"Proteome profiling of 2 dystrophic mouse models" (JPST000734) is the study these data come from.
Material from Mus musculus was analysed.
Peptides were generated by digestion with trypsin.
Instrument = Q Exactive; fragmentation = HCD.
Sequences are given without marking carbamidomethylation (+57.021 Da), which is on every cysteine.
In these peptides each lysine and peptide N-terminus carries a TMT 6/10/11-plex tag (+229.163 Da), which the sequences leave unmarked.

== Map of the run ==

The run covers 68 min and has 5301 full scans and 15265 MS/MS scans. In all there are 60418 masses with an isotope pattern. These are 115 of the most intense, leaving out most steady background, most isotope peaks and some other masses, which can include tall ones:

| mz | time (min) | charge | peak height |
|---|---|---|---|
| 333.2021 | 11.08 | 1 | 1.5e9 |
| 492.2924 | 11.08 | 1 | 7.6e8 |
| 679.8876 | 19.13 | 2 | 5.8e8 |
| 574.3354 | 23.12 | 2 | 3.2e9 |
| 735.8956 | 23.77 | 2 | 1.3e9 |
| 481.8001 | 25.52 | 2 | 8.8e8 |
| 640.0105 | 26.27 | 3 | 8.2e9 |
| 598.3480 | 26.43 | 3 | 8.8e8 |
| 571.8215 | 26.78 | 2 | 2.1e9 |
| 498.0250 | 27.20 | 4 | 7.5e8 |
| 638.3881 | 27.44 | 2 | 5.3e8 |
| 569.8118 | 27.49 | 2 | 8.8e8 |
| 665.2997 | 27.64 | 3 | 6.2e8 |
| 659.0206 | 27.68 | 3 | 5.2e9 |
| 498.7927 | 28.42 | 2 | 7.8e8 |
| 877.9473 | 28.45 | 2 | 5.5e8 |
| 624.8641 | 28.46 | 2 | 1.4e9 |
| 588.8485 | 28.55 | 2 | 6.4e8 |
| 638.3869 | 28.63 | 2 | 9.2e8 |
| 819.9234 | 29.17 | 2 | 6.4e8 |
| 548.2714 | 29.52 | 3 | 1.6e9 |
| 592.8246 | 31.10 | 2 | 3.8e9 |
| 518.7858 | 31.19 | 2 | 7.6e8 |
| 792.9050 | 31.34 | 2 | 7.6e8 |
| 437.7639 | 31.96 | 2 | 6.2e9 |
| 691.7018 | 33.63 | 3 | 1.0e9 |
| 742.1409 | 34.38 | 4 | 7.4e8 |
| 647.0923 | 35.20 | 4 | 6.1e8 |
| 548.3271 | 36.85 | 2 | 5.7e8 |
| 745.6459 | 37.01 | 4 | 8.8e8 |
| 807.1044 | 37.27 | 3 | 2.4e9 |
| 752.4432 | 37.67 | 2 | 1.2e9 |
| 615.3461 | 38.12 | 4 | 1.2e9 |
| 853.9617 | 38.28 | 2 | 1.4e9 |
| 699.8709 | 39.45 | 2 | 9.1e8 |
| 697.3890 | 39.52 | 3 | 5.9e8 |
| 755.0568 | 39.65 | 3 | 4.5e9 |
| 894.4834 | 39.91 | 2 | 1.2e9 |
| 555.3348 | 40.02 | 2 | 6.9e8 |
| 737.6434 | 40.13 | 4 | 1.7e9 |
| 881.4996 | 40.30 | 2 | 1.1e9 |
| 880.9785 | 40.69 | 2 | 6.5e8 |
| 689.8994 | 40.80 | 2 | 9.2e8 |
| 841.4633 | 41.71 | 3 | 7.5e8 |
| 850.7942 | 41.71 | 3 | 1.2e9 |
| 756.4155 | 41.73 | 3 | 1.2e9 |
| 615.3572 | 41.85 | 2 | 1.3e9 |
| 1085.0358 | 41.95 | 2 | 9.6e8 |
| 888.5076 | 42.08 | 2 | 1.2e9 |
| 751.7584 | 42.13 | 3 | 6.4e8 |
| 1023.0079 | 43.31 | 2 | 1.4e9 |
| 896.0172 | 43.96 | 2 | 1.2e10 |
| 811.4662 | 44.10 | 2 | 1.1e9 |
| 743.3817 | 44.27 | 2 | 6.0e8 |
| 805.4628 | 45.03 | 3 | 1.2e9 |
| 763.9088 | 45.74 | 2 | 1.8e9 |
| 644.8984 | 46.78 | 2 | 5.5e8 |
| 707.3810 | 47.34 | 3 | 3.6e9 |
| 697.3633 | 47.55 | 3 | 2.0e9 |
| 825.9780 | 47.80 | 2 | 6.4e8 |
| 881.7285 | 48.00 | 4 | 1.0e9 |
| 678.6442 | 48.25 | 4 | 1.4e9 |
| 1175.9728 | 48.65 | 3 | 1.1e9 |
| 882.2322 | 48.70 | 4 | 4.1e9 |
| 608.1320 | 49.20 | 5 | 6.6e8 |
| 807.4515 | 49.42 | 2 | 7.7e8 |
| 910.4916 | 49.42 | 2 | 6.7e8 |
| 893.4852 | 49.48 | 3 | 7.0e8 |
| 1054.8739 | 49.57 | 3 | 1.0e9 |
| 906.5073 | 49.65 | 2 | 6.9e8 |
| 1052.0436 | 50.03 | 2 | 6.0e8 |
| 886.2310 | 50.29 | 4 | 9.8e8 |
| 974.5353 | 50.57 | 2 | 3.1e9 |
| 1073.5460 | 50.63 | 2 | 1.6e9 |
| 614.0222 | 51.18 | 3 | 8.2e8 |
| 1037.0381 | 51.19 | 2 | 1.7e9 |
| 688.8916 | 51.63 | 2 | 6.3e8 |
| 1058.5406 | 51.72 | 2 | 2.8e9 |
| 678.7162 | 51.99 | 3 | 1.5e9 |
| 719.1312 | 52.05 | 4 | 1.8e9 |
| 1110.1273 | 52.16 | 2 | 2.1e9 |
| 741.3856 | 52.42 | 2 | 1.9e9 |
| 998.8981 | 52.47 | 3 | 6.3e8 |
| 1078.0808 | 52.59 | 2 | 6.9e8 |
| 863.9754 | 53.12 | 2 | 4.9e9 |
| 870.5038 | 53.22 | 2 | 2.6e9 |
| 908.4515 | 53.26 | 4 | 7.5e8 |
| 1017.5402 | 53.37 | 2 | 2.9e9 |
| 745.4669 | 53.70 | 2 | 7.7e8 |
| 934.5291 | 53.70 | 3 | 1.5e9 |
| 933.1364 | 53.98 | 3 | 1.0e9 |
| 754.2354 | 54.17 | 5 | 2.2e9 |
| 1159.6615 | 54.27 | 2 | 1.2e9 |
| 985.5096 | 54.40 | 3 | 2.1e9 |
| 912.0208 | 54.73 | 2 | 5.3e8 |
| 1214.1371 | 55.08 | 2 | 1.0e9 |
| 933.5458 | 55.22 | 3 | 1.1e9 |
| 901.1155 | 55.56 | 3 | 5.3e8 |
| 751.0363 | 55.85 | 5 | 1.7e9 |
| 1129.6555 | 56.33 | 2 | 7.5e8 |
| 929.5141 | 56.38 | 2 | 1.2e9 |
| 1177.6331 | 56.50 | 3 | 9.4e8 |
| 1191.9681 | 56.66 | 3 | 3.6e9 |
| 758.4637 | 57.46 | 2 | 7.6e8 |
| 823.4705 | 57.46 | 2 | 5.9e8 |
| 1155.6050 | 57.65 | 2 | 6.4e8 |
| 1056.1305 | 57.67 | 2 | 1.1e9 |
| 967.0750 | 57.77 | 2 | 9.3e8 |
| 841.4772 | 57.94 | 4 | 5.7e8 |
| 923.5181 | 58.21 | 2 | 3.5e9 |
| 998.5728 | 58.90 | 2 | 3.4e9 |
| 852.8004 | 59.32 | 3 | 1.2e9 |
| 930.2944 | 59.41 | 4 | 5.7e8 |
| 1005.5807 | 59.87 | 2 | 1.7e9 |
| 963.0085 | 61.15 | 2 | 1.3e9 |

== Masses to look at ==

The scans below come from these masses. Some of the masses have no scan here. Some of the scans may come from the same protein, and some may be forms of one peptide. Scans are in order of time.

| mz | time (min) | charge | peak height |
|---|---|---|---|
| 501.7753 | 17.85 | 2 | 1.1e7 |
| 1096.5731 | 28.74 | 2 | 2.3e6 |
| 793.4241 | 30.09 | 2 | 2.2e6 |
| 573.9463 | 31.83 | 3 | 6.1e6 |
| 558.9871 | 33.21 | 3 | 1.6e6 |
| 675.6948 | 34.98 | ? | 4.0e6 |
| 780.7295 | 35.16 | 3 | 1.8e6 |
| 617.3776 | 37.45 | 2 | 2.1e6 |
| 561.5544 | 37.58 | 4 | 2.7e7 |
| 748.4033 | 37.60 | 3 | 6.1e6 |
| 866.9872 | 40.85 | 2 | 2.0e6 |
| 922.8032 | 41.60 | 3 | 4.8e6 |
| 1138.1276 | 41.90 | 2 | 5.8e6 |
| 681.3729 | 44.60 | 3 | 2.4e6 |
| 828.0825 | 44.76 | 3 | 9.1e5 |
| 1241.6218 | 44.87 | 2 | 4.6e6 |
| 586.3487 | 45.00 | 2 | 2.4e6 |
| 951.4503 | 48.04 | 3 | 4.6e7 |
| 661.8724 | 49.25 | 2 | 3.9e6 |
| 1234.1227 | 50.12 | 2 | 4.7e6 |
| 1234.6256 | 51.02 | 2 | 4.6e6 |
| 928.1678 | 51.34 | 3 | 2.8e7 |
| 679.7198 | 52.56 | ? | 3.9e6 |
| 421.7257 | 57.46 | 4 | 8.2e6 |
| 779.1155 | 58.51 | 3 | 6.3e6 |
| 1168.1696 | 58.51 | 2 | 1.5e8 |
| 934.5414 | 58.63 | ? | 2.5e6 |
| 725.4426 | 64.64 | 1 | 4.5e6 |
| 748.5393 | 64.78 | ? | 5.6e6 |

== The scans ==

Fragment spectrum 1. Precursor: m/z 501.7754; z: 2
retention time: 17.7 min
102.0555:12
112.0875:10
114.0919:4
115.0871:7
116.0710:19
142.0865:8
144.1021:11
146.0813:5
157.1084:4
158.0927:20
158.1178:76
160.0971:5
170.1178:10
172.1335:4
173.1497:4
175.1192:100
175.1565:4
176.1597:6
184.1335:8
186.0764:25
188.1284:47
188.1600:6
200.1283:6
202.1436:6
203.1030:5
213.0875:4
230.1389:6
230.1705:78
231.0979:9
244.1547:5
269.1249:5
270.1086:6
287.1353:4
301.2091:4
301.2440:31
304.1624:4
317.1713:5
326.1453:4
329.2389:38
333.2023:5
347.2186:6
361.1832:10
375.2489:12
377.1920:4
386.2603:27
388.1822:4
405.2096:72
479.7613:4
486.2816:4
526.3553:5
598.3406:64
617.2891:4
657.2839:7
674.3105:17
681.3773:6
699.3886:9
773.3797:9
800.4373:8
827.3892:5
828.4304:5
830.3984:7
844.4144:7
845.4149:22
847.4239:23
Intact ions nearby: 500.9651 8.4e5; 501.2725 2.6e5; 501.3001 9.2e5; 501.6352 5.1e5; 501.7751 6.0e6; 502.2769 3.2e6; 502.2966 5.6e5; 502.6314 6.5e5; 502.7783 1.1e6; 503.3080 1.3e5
Ranking:
* VGPDTER (98%)
Fragment assignments:
175.1192 y1
230.1705 tag ion
405.2096 y3
598.3406 b4
329.2389 b1
301.2440 a1
386.2603 b2
158.0927 y1-NH3
674.3105 y6
102.0555 imm(E)
112.0875 imm(R-NH3)
699.3886 b5
231.0979 int TE
800.4373 a6
657.2839 y6-NH3
681.3773 b5-H2O
270.1086 int GPD
203.1030 int TE-CO
828.4304 b6
304.1624 y2
213.0875 int PD
287.1353 y2-NH3
157.1084 y1-H2O
388.1822 y3-NH3
617.2891 y5

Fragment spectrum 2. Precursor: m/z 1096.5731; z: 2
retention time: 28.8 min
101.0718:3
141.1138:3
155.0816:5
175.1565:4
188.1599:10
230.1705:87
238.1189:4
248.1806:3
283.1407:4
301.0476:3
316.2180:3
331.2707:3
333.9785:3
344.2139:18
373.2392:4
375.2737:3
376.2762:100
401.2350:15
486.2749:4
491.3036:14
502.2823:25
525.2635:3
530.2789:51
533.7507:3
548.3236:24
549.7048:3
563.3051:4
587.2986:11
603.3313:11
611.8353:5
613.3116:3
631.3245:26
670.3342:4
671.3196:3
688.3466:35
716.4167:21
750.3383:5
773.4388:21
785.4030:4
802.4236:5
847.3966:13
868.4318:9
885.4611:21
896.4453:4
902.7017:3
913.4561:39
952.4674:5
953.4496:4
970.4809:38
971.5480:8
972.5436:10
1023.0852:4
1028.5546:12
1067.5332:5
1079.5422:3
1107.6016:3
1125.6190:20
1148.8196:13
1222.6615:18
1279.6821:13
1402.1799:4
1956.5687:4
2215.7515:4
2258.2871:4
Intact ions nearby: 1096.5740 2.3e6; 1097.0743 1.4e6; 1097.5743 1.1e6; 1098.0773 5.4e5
Ranking:
* NGETGPQGPPGPTGPAGDK (99%)
Fragment assignments:
376.2762 y1
230.1705 tag ion
530.2789 b3
913.4561 b7
970.4809 b8
688.3466 b5
631.3245 b4
502.2823 a3
548.3236 y3
773.4388 y6
716.4167 y5
885.4611 a7
1125.6190 y10
1222.6615 y11
344.2139 b1
401.2350 b2
491.3036 y2
1279.6821 y12
1028.5546 y9
603.3313 y11-NH3^2
971.5480 y8
155.0816 int GP
611.8353 y11^2
952.4674 b8-H2O
1067.5332 b9
373.2392 a2
670.3342 b5-H2O
563.3051 y10^2
785.4030 b6
896.4453 y17^2
953.4496 b8-NH3
283.1407 int GPQ
671.3196 b5-NH3
613.3116 b4-H2O
1107.6016 y10-H2O
101.0718 imm(Q)
316.2180 a1

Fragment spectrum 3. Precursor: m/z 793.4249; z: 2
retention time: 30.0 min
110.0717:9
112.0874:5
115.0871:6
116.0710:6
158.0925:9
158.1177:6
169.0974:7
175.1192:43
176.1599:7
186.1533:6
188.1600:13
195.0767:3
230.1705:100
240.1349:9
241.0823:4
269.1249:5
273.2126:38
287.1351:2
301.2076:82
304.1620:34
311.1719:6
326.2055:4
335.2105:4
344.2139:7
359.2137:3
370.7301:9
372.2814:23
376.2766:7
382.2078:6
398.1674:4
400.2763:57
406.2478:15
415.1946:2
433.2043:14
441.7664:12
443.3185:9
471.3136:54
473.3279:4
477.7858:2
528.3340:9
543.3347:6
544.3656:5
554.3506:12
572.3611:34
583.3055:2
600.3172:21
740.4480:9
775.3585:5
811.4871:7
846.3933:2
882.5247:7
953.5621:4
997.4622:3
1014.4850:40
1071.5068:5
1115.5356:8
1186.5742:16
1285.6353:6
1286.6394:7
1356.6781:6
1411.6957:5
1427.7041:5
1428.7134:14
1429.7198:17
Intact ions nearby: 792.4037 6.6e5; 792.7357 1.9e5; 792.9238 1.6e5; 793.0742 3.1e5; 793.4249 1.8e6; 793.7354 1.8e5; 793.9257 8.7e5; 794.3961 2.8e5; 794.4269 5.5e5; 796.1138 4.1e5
Ranking:
* AVATPAAAAAEEER (99%)
Fragment assignments:
230.1705 tag ion
301.2076 b1
400.2763 b2
471.3136 b3
175.1192 y1
1014.4850 y10
273.2126 a1
304.1620 y2
572.3611 b4
372.2814 a2
1186.5742 y12
433.2043 y3
554.3506 b4-H2O
158.0925 y1-NH3
443.3185 a3
240.1349 int PAA
740.4480 b6
1115.5356 y11
1286.6394 y13 iso1
811.4871 b7
882.5247 b8
169.0974 int PA
1285.6353 y13
311.1719 int PAAA
382.2078 int PAAAA
544.3656 a4
112.0874 imm(R-NH3)
775.3585 y7
953.5621 b9
997.4622 y10-NH3
846.3933 y8
415.1946 y3-H2O
287.1351 y2-NH3

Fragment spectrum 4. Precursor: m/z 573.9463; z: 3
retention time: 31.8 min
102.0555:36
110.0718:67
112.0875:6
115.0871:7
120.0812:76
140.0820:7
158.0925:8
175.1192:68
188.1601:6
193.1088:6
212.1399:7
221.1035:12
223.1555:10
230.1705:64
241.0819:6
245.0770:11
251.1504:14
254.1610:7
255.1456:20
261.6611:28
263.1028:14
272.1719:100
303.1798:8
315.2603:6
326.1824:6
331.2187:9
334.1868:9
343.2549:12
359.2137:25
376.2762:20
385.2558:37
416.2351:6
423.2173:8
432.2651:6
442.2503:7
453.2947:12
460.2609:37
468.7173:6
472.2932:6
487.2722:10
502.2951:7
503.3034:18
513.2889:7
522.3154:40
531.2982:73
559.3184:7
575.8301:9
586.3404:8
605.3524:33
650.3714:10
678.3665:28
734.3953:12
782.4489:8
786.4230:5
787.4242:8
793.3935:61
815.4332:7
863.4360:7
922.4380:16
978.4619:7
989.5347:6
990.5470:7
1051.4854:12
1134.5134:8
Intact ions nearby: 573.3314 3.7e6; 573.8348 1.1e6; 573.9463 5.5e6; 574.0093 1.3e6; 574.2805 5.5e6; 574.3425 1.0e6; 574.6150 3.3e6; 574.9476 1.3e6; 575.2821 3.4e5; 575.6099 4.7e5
Ranking:
* ETAFDEEM[+15.9949]HLPR (99%)
Fragment assignments:
272.1719 y2
120.0812 imm(F)
531.2982 b3
175.1192 y1
110.0718 imm(H)
230.1705 tag ion
793.3935 b5
522.3154 y4
385.2558 y3
460.2609 b2
102.0555 imm(E)
605.3524 y5-CH4SO
261.6611 y4^2
678.3665 b4
359.2137 b1
255.1456 y2-NH3
503.3034 a3
922.4380 b6
251.1504 int HL
263.1028 int FD
1051.4854 b7
734.3953 y6-CH4SO
245.0770 int DE
650.3714 a4
223.1555 int HL-CO
331.2187 a1
158.0925 y1-NH3
1134.5134 b8-CH4SO
442.2503 b2-H2O
254.1610 y2-H2O
863.4360 y7-CH4SO
513.2889 b3-H2O
978.4619 y8-CH4SO
112.0875 imm(R-NH3)
432.2651 a2

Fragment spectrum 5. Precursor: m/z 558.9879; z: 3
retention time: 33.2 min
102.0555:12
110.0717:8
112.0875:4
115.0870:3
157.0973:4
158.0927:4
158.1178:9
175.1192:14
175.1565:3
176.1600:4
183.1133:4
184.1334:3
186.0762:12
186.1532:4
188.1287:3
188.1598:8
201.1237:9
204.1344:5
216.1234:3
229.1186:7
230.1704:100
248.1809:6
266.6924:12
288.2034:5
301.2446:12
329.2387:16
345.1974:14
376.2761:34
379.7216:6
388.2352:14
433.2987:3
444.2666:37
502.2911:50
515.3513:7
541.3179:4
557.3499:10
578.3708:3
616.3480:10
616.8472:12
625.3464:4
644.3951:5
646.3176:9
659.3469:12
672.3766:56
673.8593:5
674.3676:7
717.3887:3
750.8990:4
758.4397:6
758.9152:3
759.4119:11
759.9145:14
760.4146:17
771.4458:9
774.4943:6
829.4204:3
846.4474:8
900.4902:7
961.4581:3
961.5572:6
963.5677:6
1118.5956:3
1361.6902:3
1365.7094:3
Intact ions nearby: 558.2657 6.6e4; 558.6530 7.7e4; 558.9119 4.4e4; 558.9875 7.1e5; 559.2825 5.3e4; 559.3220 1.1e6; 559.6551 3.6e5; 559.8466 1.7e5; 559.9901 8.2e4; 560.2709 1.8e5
Ranking:
* VDIDVENERK (99%)
Fragment assignments:
230.1704 tag ion
672.3766 b4
502.2911 y6^2
444.2666 b2
376.2761 y1
329.2387 b1
388.2352 y4^2
266.6924 y2^2
102.0555 imm(E)
301.2446 a1
616.8472 y8^2 iso1
557.3499 b3
616.3480 y8^2
201.1237 int DI-CO
771.4458 b5
229.1186 int DI
515.3513 y2-NH3
900.4902 b6
379.7216 y4-NH3^2
758.4397 y4-NH3
673.8593 y9^2
644.3951 y3-NH3
112.0875 imm(R-NH3)
1118.5956 y7

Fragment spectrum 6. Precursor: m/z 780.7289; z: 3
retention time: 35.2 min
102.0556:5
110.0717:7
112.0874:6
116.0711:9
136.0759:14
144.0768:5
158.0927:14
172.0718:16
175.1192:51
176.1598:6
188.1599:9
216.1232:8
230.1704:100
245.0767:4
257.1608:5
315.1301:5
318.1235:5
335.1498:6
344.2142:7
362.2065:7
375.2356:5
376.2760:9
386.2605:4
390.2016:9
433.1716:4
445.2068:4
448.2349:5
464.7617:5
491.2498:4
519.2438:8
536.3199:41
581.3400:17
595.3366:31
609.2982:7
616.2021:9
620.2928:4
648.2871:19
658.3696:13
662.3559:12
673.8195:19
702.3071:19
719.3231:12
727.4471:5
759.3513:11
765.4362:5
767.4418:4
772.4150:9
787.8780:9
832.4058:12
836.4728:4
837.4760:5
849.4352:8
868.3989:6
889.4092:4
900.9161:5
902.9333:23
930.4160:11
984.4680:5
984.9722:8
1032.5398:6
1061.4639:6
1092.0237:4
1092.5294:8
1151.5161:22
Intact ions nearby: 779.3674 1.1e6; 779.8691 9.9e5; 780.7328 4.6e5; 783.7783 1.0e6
Ranking:
* CEEALKPGECGDYVVR (99%)
Fragment assignments:
230.1704 tag ion
175.1192 y1
536.3199 y4
595.3366 b6^2
902.9333 b12^2
1151.5161 y10
648.2871 b3
158.0927 y1-NH3
136.0759 imm(Y)
832.4058 b5
719.3231 b4
390.2016 b1
616.2021 int PGECGD
519.2438 b2
984.9722 b13^2 iso1
362.2065 a1
112.0874 imm(R-NH3)
868.3989 y7
984.4680 b13^2
102.0556 imm(E)
257.1608 y2-NH3
620.2928 a3
491.2498 a2

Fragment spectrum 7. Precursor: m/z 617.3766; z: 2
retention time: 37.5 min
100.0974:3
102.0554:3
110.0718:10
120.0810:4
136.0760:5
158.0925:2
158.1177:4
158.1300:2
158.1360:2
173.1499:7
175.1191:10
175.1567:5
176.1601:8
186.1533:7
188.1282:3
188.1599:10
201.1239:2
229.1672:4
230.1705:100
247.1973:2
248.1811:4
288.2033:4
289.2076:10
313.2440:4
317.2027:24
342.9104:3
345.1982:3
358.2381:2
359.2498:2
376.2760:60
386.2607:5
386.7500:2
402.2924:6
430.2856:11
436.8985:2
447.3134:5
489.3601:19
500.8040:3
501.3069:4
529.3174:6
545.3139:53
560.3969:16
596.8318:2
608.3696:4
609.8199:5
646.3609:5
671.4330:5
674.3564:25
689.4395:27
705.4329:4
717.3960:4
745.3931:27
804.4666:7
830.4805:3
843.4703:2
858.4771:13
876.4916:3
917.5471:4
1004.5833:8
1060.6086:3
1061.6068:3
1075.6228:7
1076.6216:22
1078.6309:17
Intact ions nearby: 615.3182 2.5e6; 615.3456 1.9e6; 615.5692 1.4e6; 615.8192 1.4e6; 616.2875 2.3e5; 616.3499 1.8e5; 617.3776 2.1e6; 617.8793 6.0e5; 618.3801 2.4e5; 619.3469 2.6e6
Ranking:
* SLDEALK (90%)
* SLDEAIK (10%)
Leucine and isoleucine cannot be told apart here.
Fragment assignments, assuming the first:
230.1705 tag ion
376.2760 y1
545.3139 b3
745.3931 b5
689.4395 y4
674.3564 b4
317.2027 b1
489.3601 y2
560.3969 y3
858.4771 b6
430.2856 b2
289.2076 a1
804.4666 y5
402.2924 a2
671.4330 y4-H2O
646.3609 a4
717.3960 a5
608.3696 prec-H2O^2
917.5471 y6
830.4805 a6
102.0554 imm(E)
359.2498 y1-NH3

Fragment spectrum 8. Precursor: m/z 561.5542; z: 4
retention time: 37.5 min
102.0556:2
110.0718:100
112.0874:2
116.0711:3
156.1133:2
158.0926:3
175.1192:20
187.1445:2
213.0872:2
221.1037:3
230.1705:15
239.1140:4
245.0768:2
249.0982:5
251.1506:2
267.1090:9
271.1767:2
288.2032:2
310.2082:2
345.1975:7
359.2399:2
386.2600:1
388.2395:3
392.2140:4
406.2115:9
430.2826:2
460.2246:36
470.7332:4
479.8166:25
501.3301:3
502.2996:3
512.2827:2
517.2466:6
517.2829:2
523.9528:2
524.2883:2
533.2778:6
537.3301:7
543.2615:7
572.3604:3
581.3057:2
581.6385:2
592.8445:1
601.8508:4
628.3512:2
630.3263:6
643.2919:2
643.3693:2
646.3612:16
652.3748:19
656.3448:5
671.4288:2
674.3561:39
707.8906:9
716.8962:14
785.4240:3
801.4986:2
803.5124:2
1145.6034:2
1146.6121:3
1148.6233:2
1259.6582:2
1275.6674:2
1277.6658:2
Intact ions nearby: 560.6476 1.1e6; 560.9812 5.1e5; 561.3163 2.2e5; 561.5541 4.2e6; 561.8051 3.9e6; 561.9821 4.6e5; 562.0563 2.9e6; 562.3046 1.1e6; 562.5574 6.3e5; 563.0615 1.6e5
Ranking:
* DDTLHETEDVKE[+14.0157]AIR (90%)
Fragment assignments:
110.0718 imm(H)
674.3561 b4
460.2246 b2
479.8166 y6^2
175.1192 y1
652.3748 y9^2
646.3612 a4
230.1705 tag ion
716.8962 y10^2
707.8906 y10-H2O^2
406.2115 b5^2
267.1090 int HE
345.1975 b1
537.3301 y7^2
543.2615 b3-H2O
533.2778 a3
249.0982 int HE-H2O
656.3448 b4-H2O
601.8508 y8^2
239.1140 int HE-CO
470.7332 b6^2
158.0926 y1-NH3
785.4240 y11^2
502.2996 y4
572.3604 int DVK
271.1767 y2-NH3
102.0556 imm(E)
643.2919 b9^2
524.2883 y11^3 iso1
359.2399 y3
581.6385 b11^3 iso1
288.2032 y2
112.0874 imm(R-NH3)
671.4288 int VKE[+14.0157]A
643.3693 y9-H2O^2
251.1506 int LH
581.3057 b11^3
430.2826 y5^2
245.0768 int ED
523.9528 y11^3
592.8445 y8-H2O^2

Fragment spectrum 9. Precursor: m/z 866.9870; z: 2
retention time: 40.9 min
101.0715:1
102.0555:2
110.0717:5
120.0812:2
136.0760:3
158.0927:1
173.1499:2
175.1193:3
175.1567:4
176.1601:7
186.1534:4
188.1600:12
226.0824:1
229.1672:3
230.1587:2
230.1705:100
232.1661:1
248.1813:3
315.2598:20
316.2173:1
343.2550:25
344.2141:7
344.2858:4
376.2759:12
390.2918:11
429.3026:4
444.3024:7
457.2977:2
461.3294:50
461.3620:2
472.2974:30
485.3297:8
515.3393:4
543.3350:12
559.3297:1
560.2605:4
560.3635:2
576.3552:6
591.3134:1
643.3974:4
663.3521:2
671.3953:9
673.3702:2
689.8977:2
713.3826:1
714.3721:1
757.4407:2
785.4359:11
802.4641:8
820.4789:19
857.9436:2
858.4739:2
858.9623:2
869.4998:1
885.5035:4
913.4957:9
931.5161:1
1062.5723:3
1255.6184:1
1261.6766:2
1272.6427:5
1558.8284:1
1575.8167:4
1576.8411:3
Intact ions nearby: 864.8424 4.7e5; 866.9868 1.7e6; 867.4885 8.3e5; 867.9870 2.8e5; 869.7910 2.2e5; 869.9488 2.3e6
Ranking: none found

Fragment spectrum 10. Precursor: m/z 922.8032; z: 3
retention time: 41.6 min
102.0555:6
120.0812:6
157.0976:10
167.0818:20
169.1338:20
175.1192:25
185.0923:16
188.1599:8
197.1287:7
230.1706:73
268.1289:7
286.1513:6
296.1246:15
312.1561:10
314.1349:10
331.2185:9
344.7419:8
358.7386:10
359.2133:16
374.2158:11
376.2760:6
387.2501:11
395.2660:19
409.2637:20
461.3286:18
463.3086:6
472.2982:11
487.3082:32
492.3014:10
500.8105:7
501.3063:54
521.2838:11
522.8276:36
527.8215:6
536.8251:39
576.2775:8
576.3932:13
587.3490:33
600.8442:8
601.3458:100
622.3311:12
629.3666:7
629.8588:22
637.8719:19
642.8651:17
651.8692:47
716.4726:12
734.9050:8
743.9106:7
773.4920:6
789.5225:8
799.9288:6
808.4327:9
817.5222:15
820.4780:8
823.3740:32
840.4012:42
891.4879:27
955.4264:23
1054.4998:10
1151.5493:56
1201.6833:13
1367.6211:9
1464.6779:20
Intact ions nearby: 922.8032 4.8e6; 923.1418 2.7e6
Ranking:
* EKTPSAETPSEPVDW[+31.9898]TFAQR (90%)
Fragment assignments:
601.3458 b7^2
230.1706 tag ion
1151.5493 y9
501.3063 b5^2
651.8692 b8^2
840.4012 y6
536.8251 b6^2
823.3740 y6-NH3
175.1192 y1
955.4264 y7
409.2637 b3^2
1464.6779 y12
167.0818 int PS-H2O
169.1338 int PV-CO
642.8651 b8-H2O^2
359.2133 b1
185.0923 int PS
817.5222 b3
296.1246 int PSE-H2O
1201.6833 b7
716.4726 b2
622.3311 y5
374.2158 y3
521.2838 y4
314.1349 int PSE
492.3014 b5-H2O^2
358.7386 b2^2
1054.4998 y8
312.1561 int PVD
157.0976 int PS-CO
331.2185 a1
808.4327 b11^2
1367.6211 y11
576.2775 y9^2
789.5225 a3
734.9050 b10-H2O^2
197.1287 int PV
743.9106 b10^2
527.8215 b6-H2O^2
286.1513 y2-NH3
102.0555 imm(E)
120.0812 imm(F)

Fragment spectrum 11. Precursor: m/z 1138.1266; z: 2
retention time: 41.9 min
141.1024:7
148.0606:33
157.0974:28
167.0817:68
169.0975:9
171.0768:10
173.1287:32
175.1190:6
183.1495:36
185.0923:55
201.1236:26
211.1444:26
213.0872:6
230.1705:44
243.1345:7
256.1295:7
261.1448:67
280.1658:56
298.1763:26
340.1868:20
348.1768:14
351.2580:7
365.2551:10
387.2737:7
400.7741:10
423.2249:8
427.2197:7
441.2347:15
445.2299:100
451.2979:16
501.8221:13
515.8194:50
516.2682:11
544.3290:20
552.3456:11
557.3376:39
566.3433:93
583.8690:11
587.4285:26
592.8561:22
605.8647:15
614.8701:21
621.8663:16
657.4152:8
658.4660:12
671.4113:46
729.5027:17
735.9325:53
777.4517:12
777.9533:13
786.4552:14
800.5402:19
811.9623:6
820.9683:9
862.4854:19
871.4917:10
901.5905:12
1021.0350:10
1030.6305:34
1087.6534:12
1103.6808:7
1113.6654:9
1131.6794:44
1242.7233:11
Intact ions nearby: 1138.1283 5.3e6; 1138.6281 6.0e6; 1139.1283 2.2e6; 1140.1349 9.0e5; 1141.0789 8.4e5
Ranking:
* KAAATETPIETSTAPSLE (99%)
Fragment assignments:
445.2299 y4
261.1448 y2
280.1658 int PSL-H2O
735.9325 b10^2
671.4113 b9^2
230.1705 tag ion
1131.6794 b7
1030.6305 b6
148.0606 y1
587.4285 b1
298.1763 int PSL
340.1868 int PIE
800.5402 b4
729.5027 b3
441.2347 int ETPI
786.4552 b11^2
348.1768 y3
777.9533 b11-H2O^2 iso1
658.4660 b2
777.4517 b11-H2O^2
901.5905 b5
516.2682 y5
871.4917 b13-H2O^2
1113.6654 b7-H2O
820.9683 b12-H2O^2
256.1295 int APS
427.2197 y4-H2O
1103.6808 a7
243.1345 y2-H2O

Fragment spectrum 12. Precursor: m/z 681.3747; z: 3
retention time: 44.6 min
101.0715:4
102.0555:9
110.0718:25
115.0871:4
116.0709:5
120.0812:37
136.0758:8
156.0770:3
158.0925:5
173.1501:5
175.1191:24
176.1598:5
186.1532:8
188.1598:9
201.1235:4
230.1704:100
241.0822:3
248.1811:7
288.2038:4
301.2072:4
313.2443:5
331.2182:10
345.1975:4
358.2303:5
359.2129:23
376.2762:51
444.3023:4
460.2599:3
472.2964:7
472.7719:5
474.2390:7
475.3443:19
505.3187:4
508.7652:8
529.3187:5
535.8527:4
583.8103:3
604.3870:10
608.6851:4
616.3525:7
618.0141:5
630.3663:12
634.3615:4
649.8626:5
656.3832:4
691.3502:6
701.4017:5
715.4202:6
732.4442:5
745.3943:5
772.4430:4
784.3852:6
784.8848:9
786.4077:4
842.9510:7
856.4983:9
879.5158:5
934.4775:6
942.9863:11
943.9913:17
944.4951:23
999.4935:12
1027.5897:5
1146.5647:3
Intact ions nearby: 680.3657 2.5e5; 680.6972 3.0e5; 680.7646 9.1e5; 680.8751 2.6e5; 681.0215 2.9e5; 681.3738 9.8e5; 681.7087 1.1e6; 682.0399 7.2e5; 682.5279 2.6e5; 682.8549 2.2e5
Ranking:
* EIGSERDFFQEVK (99%)
Fragment assignments:
230.1704 tag ion
376.2762 y1
120.0812 imm(F)
359.2129 b1
475.3443 y2
999.4935 b7-NH3
331.2182 a1
604.3870 y3
102.0555 imm(E)
784.8848 b11^2 iso1
508.7652 b7^2
616.3525 b4
472.2964 b2
715.4202 y4-NH3
784.3852 b11^2
745.3943 b5
732.4442 y4
879.5158 y5
529.3187 b3
444.3023 a2
101.0715 imm(Q)
1146.5647 b8-NH3

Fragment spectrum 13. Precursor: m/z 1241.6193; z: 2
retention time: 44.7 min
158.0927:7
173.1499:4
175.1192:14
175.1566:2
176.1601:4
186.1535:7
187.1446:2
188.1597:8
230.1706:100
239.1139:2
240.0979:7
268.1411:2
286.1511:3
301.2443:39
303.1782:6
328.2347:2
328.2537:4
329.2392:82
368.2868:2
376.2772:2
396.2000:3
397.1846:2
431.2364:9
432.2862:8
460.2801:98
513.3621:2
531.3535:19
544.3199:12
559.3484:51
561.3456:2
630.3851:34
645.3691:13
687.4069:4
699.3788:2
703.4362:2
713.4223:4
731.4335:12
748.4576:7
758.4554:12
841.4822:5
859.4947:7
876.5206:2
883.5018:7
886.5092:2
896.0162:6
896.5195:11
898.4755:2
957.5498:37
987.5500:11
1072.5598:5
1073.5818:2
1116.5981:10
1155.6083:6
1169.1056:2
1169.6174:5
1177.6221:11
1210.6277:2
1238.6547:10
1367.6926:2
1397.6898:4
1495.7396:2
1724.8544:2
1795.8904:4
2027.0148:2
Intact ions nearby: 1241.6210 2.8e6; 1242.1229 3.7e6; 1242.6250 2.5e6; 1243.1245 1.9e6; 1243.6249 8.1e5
Ranking:
* VMVATQQEM[+15.9949]M[+15.9949]DAQLTLQQR (99%)
Fragment assignments:
230.1706 tag ion
460.2801 b2
329.2392 b1
559.3484 b3
301.2443 a1
957.5498 y8
630.3851 b4
531.3535 a3
175.1192 y1
645.3691 y5
731.4335 b5
758.4554 y6
544.3199 y4
987.5500 b7
1116.5981 b8
431.2364 y3
432.2862 a2
859.4947 b6
158.0927 y1-NH3
303.1782 y2
1155.6083 y10-CH4SO
841.4822 b6-H2O
713.4223 b5-H2O
286.1511 y2-NH3
703.4362 a5
886.5092 y7

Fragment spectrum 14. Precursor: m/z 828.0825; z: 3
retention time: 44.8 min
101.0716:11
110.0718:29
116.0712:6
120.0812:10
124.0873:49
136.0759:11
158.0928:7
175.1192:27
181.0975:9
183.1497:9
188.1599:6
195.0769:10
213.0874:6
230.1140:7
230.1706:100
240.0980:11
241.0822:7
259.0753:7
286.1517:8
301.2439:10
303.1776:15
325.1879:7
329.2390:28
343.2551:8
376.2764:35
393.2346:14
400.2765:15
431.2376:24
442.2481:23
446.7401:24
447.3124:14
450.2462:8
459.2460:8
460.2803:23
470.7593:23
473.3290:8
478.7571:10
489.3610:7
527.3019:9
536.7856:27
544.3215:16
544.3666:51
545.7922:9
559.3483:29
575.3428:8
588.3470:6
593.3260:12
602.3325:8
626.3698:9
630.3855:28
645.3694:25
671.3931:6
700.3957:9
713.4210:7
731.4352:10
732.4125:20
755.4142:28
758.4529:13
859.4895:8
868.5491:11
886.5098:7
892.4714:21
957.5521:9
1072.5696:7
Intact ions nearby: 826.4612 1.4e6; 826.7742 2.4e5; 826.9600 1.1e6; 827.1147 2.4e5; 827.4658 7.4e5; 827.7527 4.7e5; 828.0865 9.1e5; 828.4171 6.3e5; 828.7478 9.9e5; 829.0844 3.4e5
Same neutral mass as scan 13, in a different charge state and at about the same time. Recurring here: that scan's y1, y2, y3, y4, y5, y6, y7 and y8.
Ranking:
* VMVATQQEM[+15.9949]M[+15.9949]DAQLTLQQR (99%)
Fragment assignments:
230.1706 tag ion
559.3483 b3
630.3855 b4
329.2390 b1
175.1192 y1
645.3694 y5
431.2376 y3
460.2803 b2
544.3215 y4
303.1776 y2
758.4529 y6
101.0716 imm(Q)
301.2439 a1
731.4352 b5
957.5521 y8
286.1517 y2-NH3
859.4895 b6
158.0928 y1-NH3
886.5098 y7
713.4210 b5-H2O
1072.5696 y9

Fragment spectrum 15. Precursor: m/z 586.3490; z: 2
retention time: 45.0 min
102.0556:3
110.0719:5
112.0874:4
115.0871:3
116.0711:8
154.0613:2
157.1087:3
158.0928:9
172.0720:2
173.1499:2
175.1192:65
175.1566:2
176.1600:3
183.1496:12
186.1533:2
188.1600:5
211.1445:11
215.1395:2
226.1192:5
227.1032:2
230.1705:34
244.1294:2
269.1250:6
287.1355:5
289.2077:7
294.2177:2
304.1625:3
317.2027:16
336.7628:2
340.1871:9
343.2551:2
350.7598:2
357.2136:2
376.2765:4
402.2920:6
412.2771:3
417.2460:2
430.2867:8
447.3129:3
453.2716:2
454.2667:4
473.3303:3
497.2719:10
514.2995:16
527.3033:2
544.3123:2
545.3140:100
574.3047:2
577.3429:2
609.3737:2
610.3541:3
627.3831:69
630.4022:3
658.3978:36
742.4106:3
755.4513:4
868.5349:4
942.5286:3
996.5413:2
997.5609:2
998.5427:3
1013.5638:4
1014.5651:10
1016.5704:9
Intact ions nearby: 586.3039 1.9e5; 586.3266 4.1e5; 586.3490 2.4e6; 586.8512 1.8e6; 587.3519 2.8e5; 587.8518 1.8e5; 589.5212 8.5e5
Ranking:
* SIDIPLER (99%)
Fragment assignments:
545.3140 b3
627.3831 y5
175.1192 y1
658.3978 b4
230.1705 tag ion
514.2995 y4
317.2027 b1
183.1496 int IP-CO
211.1445 int IP
497.2719 y4-NH3
158.0928 y1-NH3
340.1871 int PLE
430.2867 b2
289.2077 a1
402.2920 a2
287.1355 y2-NH3
755.4513 b5
112.0874 imm(R-NH3)
868.5349 b6
157.1087 y1-H2O
102.0556 imm(E)
742.4106 y6
630.4022 a4
610.3541 y5-NH3
304.1625 y2
412.2771 b2-H2O
609.3737 y5-H2O
527.3033 b3-H2O
577.3429 prec-H2O^2
453.2716 int IPLE
417.2460 y3

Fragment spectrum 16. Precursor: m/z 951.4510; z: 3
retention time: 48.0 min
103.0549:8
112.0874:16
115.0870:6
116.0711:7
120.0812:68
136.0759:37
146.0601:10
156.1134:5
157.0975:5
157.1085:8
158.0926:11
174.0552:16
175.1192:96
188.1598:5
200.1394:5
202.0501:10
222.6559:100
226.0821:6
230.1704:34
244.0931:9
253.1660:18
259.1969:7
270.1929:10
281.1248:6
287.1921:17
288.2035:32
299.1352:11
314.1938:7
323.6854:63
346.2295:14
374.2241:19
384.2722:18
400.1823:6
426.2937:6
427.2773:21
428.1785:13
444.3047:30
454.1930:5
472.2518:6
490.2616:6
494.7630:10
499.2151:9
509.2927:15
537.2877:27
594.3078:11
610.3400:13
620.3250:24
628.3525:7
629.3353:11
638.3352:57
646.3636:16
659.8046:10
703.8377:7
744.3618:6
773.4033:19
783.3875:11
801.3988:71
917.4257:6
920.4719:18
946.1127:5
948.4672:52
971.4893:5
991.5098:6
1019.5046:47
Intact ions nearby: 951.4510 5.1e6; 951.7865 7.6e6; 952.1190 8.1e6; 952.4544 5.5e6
Ranking:
* GSYTYFAPSNEAW[+31.9898]ENLDSDIRR (85%)
Fragment assignments:
222.6559 y3^2
175.1192 y1
801.3988 b5
120.0812 imm(F)
323.6854 y5^2
638.3352 b4
948.4672 b6
1019.5046 b7
136.0759 imm(Y)
230.1704 tag ion
444.3047 y3
537.2877 b3
620.3250 b4-H2O
427.2773 y3-NH3
773.4033 a5
374.2241 b2
920.4719 a6
287.1921 b1
112.0874 imm(R-NH3)
646.3636 y5
509.2927 a3
346.2295 a2
428.1785 int YTY
610.3400 a4
783.3875 b5-H2O
158.0926 y1-NH3
629.3353 y5-NH3
299.1352 int PSN
659.8046 y10-NH3^2
270.1929 int IR
494.7630 y8^2
499.2151 int PSNEA
244.0931 int NE
157.1085 y1-H2O
628.3525 y5-H2O
314.1938 y2-NH3
259.1969 a1
703.8377 y11^2
744.3618 y6-NH3
991.5098 a7
226.0821 int NE-H2O
281.1248 int PSN-H2O
472.2518 int SDIR
426.2937 y3-H2O
917.4257 y15^2
971.4893 y8-NH3

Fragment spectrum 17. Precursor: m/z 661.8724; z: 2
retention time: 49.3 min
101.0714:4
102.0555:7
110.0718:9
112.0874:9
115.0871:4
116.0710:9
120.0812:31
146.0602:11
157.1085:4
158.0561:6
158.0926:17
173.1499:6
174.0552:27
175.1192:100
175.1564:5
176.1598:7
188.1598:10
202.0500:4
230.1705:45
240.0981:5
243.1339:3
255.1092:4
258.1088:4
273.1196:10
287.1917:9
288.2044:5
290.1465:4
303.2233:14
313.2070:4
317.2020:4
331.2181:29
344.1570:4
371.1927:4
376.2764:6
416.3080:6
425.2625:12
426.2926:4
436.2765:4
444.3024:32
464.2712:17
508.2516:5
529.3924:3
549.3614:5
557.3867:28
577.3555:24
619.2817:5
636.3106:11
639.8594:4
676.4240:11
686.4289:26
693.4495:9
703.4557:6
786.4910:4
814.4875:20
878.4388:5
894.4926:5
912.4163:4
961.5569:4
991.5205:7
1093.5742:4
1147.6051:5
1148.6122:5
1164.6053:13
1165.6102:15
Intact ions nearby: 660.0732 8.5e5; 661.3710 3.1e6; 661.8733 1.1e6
Ranking:
* TLLEQFADR at M+1 (99%)
Fragment assignments:
175.1192 y1
230.1705 tag ion
444.3024 b2
120.0812 imm(F)
331.2181 b1
557.3867 b3
686.4289 b4
814.4875 b5
158.0926 y1-NH3
303.2233 a1
636.3106 y5
273.1196 y2-NH3
112.0874 imm(R-NH3)
991.5205 y8
102.0555 imm(E)
416.3080 a2
240.0981 int EQ-H2O
878.4388 y7
619.2817 y5-NH3
508.2516 y4
426.2926 b2-H2O
101.0714 imm(Q)
961.5569 b6
371.1927 int LEQ
157.1085 y1-H2O
344.1570 y3-NH3
290.1465 y2
258.1088 int EQ
786.4910 a5
529.3924 a3
243.1339 int LE

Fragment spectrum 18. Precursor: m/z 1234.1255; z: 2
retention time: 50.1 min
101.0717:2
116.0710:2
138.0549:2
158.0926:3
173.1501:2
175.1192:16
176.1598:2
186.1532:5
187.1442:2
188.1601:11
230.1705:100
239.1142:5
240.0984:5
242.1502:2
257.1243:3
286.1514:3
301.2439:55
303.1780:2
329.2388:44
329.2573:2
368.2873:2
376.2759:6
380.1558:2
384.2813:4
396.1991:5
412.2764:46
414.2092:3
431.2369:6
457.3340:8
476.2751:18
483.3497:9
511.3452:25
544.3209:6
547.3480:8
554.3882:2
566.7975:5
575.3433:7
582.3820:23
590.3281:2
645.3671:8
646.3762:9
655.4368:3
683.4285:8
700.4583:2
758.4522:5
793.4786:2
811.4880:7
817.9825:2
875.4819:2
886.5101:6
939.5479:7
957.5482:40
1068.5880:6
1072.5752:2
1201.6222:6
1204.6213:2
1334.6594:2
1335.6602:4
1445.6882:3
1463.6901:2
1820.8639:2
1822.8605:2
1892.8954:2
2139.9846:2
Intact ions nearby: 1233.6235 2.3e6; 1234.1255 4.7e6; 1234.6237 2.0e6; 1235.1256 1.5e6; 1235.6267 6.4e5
Ranking:
* VM[+15.9949]VATQQEMMDAQLTLQQR at M+1 (99%)
Fragment assignments:
230.1705 tag ion
301.2439 a1
412.2764 b2-CH4SO
329.2388 b1
957.5482 y8
511.3452 b3-CH4SO
582.3820 b4-CH4SO
476.2751 b2
175.1192 y1
646.3762 b4
645.3671 y5
547.3480 a3
683.4285 b5-CH4SO
575.3433 b3
811.4880 b6-CH4SO
939.5479 b7-CH4SO
431.2369 y3
1201.6222 prec-CH4SO^2
1068.5880 b8-CH4SO
886.5101 y7
544.3209 y4
758.4522 y6
1335.6602 y11 iso1
158.0926 y1-NH3
257.1243 int QQ
286.1514 y2-NH3
414.2092 y3-NH3
1445.6882 y12-H2O
303.1780 y2
1072.5752 y9
242.1502 int QL
1820.8639 y15
1334.6594 y11
101.0717 imm(Q)
875.4819 b6
1463.6901 y12

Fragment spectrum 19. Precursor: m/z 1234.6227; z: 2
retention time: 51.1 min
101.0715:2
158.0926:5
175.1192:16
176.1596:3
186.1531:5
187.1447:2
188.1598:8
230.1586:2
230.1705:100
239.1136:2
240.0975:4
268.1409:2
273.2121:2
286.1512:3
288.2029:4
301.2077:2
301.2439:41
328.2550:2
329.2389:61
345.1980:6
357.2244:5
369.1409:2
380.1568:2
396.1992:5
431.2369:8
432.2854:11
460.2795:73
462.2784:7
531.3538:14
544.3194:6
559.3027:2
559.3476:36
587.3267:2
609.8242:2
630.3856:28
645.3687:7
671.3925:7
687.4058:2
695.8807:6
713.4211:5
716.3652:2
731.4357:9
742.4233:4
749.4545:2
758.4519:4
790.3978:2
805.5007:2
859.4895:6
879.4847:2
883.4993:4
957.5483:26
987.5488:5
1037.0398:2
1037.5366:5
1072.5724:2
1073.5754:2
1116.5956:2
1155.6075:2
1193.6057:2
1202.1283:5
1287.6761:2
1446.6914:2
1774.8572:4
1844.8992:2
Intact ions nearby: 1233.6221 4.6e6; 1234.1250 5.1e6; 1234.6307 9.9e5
Ranking:
* VMVATQQEM[+15.9949]MDAQLTLQQR at M+2 (55%)
* VMVATQQEMM[+15.9949]DAQLTLQQR at M+2 (45%)
The doubt is over which residue is modified.
Fragment assignments, assuming the first:
230.1705 tag ion
460.2795 b2
329.2389 b1
301.2439 a1
559.3476 b3
630.3856 b4
957.5483 y8
175.1192 y1
531.3538 a3
432.2854 a2
731.4357 b5
431.2369 y3
645.3687 y5
859.4895 b6
544.3194 y4
987.5488 b7
158.0926 y1-NH3
713.4211 b5-H2O
758.4519 y6
286.1512 y2-NH3
1116.5956 b8
101.0715 imm(Q)
1073.5754 y9 iso1
1072.5724 y9

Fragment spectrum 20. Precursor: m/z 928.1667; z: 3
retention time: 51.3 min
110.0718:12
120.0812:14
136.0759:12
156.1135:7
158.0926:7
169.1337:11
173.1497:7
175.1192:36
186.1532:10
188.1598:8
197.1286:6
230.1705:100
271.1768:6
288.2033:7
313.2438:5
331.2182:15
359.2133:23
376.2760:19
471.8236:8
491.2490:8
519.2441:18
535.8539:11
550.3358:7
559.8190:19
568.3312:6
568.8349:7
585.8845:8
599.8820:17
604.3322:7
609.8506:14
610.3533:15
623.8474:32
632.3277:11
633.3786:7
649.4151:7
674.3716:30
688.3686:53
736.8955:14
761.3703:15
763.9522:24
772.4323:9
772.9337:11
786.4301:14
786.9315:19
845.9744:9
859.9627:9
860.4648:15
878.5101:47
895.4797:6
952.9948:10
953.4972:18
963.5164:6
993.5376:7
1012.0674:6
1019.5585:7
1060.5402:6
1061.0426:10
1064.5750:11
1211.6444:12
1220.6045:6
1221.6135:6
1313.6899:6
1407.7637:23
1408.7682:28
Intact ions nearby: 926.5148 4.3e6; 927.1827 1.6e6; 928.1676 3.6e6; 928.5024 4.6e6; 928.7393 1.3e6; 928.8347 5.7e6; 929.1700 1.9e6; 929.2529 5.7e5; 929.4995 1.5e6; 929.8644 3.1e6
Ranking:
* ECLEKQEPVFADTNLYVLR (99%)
Fragment assignments:
230.1705 tag ion
688.3686 b7^2
878.5101 y7
175.1192 y1
623.8474 b6^2
1408.7682 y12 iso1
1407.7637 y12
359.2133 b1
786.9315 b9^2 iso1
559.8190 b5^2
519.2441 b2
953.4972 b12^2 iso1
331.2182 a1
860.4648 b10^2 iso1
761.3703 b4
120.0812 imm(F)
786.4301 b9^2
736.8955 b8^2
1211.6444 y10
136.0759 imm(Y)
632.3277 b3
1064.5750 y9
169.1337 int PV-CO
952.9948 b12^2
1061.0426 b14^2 iso1
859.9627 b10^2
491.2490 a2
993.5376 y8
158.0926 y1-NH3
288.2033 y2
550.3358 y4
604.3322 a3
197.1286 int PV
895.4797 b11^2
271.1768 y2-NH3
1060.5402 b14^2

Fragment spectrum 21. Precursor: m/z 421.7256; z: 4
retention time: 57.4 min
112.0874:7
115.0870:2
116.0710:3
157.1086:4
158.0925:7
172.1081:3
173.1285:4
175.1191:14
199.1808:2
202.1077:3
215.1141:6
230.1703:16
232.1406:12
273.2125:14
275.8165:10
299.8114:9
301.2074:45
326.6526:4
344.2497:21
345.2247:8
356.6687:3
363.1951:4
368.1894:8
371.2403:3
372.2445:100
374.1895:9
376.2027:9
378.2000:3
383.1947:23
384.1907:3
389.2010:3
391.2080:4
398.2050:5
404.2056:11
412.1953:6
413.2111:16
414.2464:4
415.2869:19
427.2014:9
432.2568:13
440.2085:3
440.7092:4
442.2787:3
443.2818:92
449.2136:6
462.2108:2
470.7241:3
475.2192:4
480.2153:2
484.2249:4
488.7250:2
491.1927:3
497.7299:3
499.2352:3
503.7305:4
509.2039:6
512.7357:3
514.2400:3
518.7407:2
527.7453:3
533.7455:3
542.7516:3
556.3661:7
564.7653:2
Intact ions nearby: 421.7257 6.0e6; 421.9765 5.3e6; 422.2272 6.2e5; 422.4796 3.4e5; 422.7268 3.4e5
Ranking:
* AAAITSDLLESLGR plus a calcium ion in place of two protons (+37.947 Da), site not determined (90%)
Fragment assignments:
372.2445 b2
443.2818 b3
301.2074 b1
344.2497 a2
415.2869 a3
230.1703 tag ion
413.2111 y7^2
273.2125 a1
175.1191 y1
432.2568 y4
232.1406 y2
404.2056 y7-H2O^2
345.2247 y3
158.0925 y1-NH3
556.3661 b4
112.0874 imm(R-NH3)
215.1141 y2-NH3
414.2464 y4-H2O
157.1086 y1-H2O
470.7241 y8^2
356.6687 y6^2
514.2400 y9^2
564.7653 y10^2
462.2108 y8-NH3^2

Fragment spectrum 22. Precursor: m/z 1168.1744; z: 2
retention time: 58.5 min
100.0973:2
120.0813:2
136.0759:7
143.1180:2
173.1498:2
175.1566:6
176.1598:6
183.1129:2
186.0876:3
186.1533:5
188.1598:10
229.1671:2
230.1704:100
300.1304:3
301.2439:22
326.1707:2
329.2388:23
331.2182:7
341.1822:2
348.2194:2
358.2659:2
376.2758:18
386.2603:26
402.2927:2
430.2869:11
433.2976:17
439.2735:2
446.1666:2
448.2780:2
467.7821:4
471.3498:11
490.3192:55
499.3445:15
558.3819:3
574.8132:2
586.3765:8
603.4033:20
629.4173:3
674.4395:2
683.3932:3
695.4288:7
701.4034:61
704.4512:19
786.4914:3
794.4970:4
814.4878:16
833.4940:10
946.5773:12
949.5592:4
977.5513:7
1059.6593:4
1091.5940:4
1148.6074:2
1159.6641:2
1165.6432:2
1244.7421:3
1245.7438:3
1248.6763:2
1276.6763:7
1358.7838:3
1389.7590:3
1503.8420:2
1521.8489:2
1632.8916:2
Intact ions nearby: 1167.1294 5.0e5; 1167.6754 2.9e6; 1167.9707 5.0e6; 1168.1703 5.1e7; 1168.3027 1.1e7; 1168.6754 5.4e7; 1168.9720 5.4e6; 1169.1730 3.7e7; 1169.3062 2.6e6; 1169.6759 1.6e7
Ranking:
* VGLSDLYNGQILETIGGK (99%)
Fragment assignments:
230.1704 tag ion
701.4034 b5
490.3192 y3
386.2603 b2
329.2388 b1
301.2439 a1
603.4033 y4
704.4512 y5
376.2758 y1
433.2976 y2
814.4878 b6
499.3445 b3
946.5773 y7
471.3498 a3
833.4940 y6
586.3765 b4
977.5513 b7
1276.6763 b10
136.0759 imm(Y)
1091.5940 b8
949.5592 a7
1059.6593 y8
558.3819 a4
300.1304 int NGQ
186.0876 int GQ
1389.7590 b11
786.4914 a6
683.3932 b5-H2O
1245.7438 y10 iso1
1358.7838 y11
1244.7421 y10
1159.6641 prec-NH3^2
358.2659 a2
1148.6074 b9
1521.8489 y12
1503.8420 y12-H2O
1248.6763 a10

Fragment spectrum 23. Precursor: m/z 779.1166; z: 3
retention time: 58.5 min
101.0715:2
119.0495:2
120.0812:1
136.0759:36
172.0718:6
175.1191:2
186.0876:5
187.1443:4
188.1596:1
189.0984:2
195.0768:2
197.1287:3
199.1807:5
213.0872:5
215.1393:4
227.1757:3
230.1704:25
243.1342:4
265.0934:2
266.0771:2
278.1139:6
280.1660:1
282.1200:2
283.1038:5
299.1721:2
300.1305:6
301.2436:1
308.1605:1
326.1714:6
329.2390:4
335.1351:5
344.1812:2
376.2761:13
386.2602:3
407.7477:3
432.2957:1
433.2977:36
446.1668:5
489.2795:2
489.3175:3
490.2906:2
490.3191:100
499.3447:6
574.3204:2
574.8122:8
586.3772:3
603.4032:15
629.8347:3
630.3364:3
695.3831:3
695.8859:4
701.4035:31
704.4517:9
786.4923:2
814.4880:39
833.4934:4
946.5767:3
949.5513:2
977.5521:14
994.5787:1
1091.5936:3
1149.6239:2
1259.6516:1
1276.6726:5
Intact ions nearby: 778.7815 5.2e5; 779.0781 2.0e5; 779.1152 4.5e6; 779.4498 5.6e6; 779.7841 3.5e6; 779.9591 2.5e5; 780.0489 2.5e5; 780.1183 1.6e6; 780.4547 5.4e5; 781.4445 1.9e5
The same neutral mass as scan 22, in a different charge state and at about the same time. The peaks in common include scan 22's b10, y1, y2, y3, y4, y5, y6 and y7.
Ranking:
* VGLSDLYNGQILETIGGK (99%)
Fragment assignments:
490.3191 y3
814.4880 b6
433.2977 y2
136.0759 imm(Y)
701.4035 b5
230.1704 tag ion
603.4032 y4
977.5521 b7
376.2761 y1
704.4517 y5
278.1139 int YN
499.3447 b3
326.1714 int LET-H2O
172.0718 int NG
300.1305 int NGQ
335.1351 int YNG
199.1807 int IL-CO
186.0876 int GQ
1276.6726 b10
243.1342 int LE
329.2390 b1
833.4934 y6
187.1443 int TI-CO
215.1393 int TI
227.1757 int IL
386.2602 b2
586.3772 b4
946.5767 y7
197.1287 int TI-H2O
1091.5936 b8
101.0715 imm(Q)
949.5513 a7
786.4923 a6
344.1812 int LET
299.1721 int GQI
1259.6516 b10-NH3
301.2436 a1

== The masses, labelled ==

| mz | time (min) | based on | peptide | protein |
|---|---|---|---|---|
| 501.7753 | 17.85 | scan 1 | VGPDTER | Uba1 |
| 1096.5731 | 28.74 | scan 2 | NGETGPQGPPGPTGPAGDK | Col3a1 |
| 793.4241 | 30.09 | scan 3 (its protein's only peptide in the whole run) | AVATPAAAAAEEER | Slc7a5 (rests on one peptide) |
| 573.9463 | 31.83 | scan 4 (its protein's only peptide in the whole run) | ETAFDEEM[+15.9949]HLPR | Gprc5b (rests on one peptide) |
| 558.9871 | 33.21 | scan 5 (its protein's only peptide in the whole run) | VDIDVENERK | Interferon-gamma-inducible GTPase Ifgga4 protein (G3UWE2) (rests on one peptide) |
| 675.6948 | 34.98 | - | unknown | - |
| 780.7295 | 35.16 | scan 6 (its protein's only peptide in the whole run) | CEEALKPGECGDYVVR | Col28a1 (rests on one peptide) |
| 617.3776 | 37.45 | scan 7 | SLDEALK | Usp9x (or a close relative) |
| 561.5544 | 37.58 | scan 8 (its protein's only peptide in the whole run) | DDTLHETEDVKE[+14.0157]AIR | Uqcrb (rests on one peptide) |
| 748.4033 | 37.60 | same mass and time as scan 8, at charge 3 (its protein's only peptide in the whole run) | DDTLHETEDVKE[+14.0157]AIR | Uqcrb (rests on one peptide) |
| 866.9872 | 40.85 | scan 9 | unknown | - |
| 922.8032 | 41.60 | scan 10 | EKTPSAETPSEPVDW[+31.9898]TFAQR | Kif1b |
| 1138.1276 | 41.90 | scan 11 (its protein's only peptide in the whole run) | KAAATETPIETSTAPSLE | Naca (rests on one peptide) |
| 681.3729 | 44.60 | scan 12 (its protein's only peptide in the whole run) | EIGSERDFFQEVK | Txndc9 (rests on one peptide) |
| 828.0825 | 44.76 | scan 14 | VMVATQQEM[+15.9949]M[+15.9949]DAQLTLQQR | Ndufb7 |
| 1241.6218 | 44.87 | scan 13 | VMVATQQEM[+15.9949]M[+15.9949]DAQLTLQQR | Ndufb7 |
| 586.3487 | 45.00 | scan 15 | SIDIPLER | Mettl16 (or a close relative) |
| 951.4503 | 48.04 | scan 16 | GSYTYFAPSNEAW[+31.9898]ENLDSDIRR | Postn |
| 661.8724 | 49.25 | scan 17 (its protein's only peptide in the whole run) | TLLEQFADR at M+1 | Usp28 (rests on one peptide) |
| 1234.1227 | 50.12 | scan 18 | VM[+15.9949]VATQQEMMDAQLTLQQR at M+1 | Ndufb7 |
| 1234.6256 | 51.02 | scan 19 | VMVATQQEM[+15.9949]MDAQLTLQQR at M+2 (site uncertain) | Ndufb7 |
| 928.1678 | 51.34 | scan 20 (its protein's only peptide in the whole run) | ECLEKQEPVFADTNLYVLR | Smyd1 (rests on one peptide) |
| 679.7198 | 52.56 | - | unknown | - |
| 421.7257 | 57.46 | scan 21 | AAAITSDLLESLGR, carrying a calcium ion in place of two protons (+37.947 Da) at an undetermined site | Postn |
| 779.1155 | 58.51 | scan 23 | VGLSDLYNGQILETIGGK | Postn |
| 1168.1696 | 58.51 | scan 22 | VGLSDLYNGQILETIGGK | Postn |
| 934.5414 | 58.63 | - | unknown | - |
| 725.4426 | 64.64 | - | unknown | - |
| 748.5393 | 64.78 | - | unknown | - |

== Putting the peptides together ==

- Scans 16, 21, 22 and 23: 3 peptides of Periostin (Postn, Q62009). These scans cover residues 132-153, 254-267 and 440-457 of its 838 residues.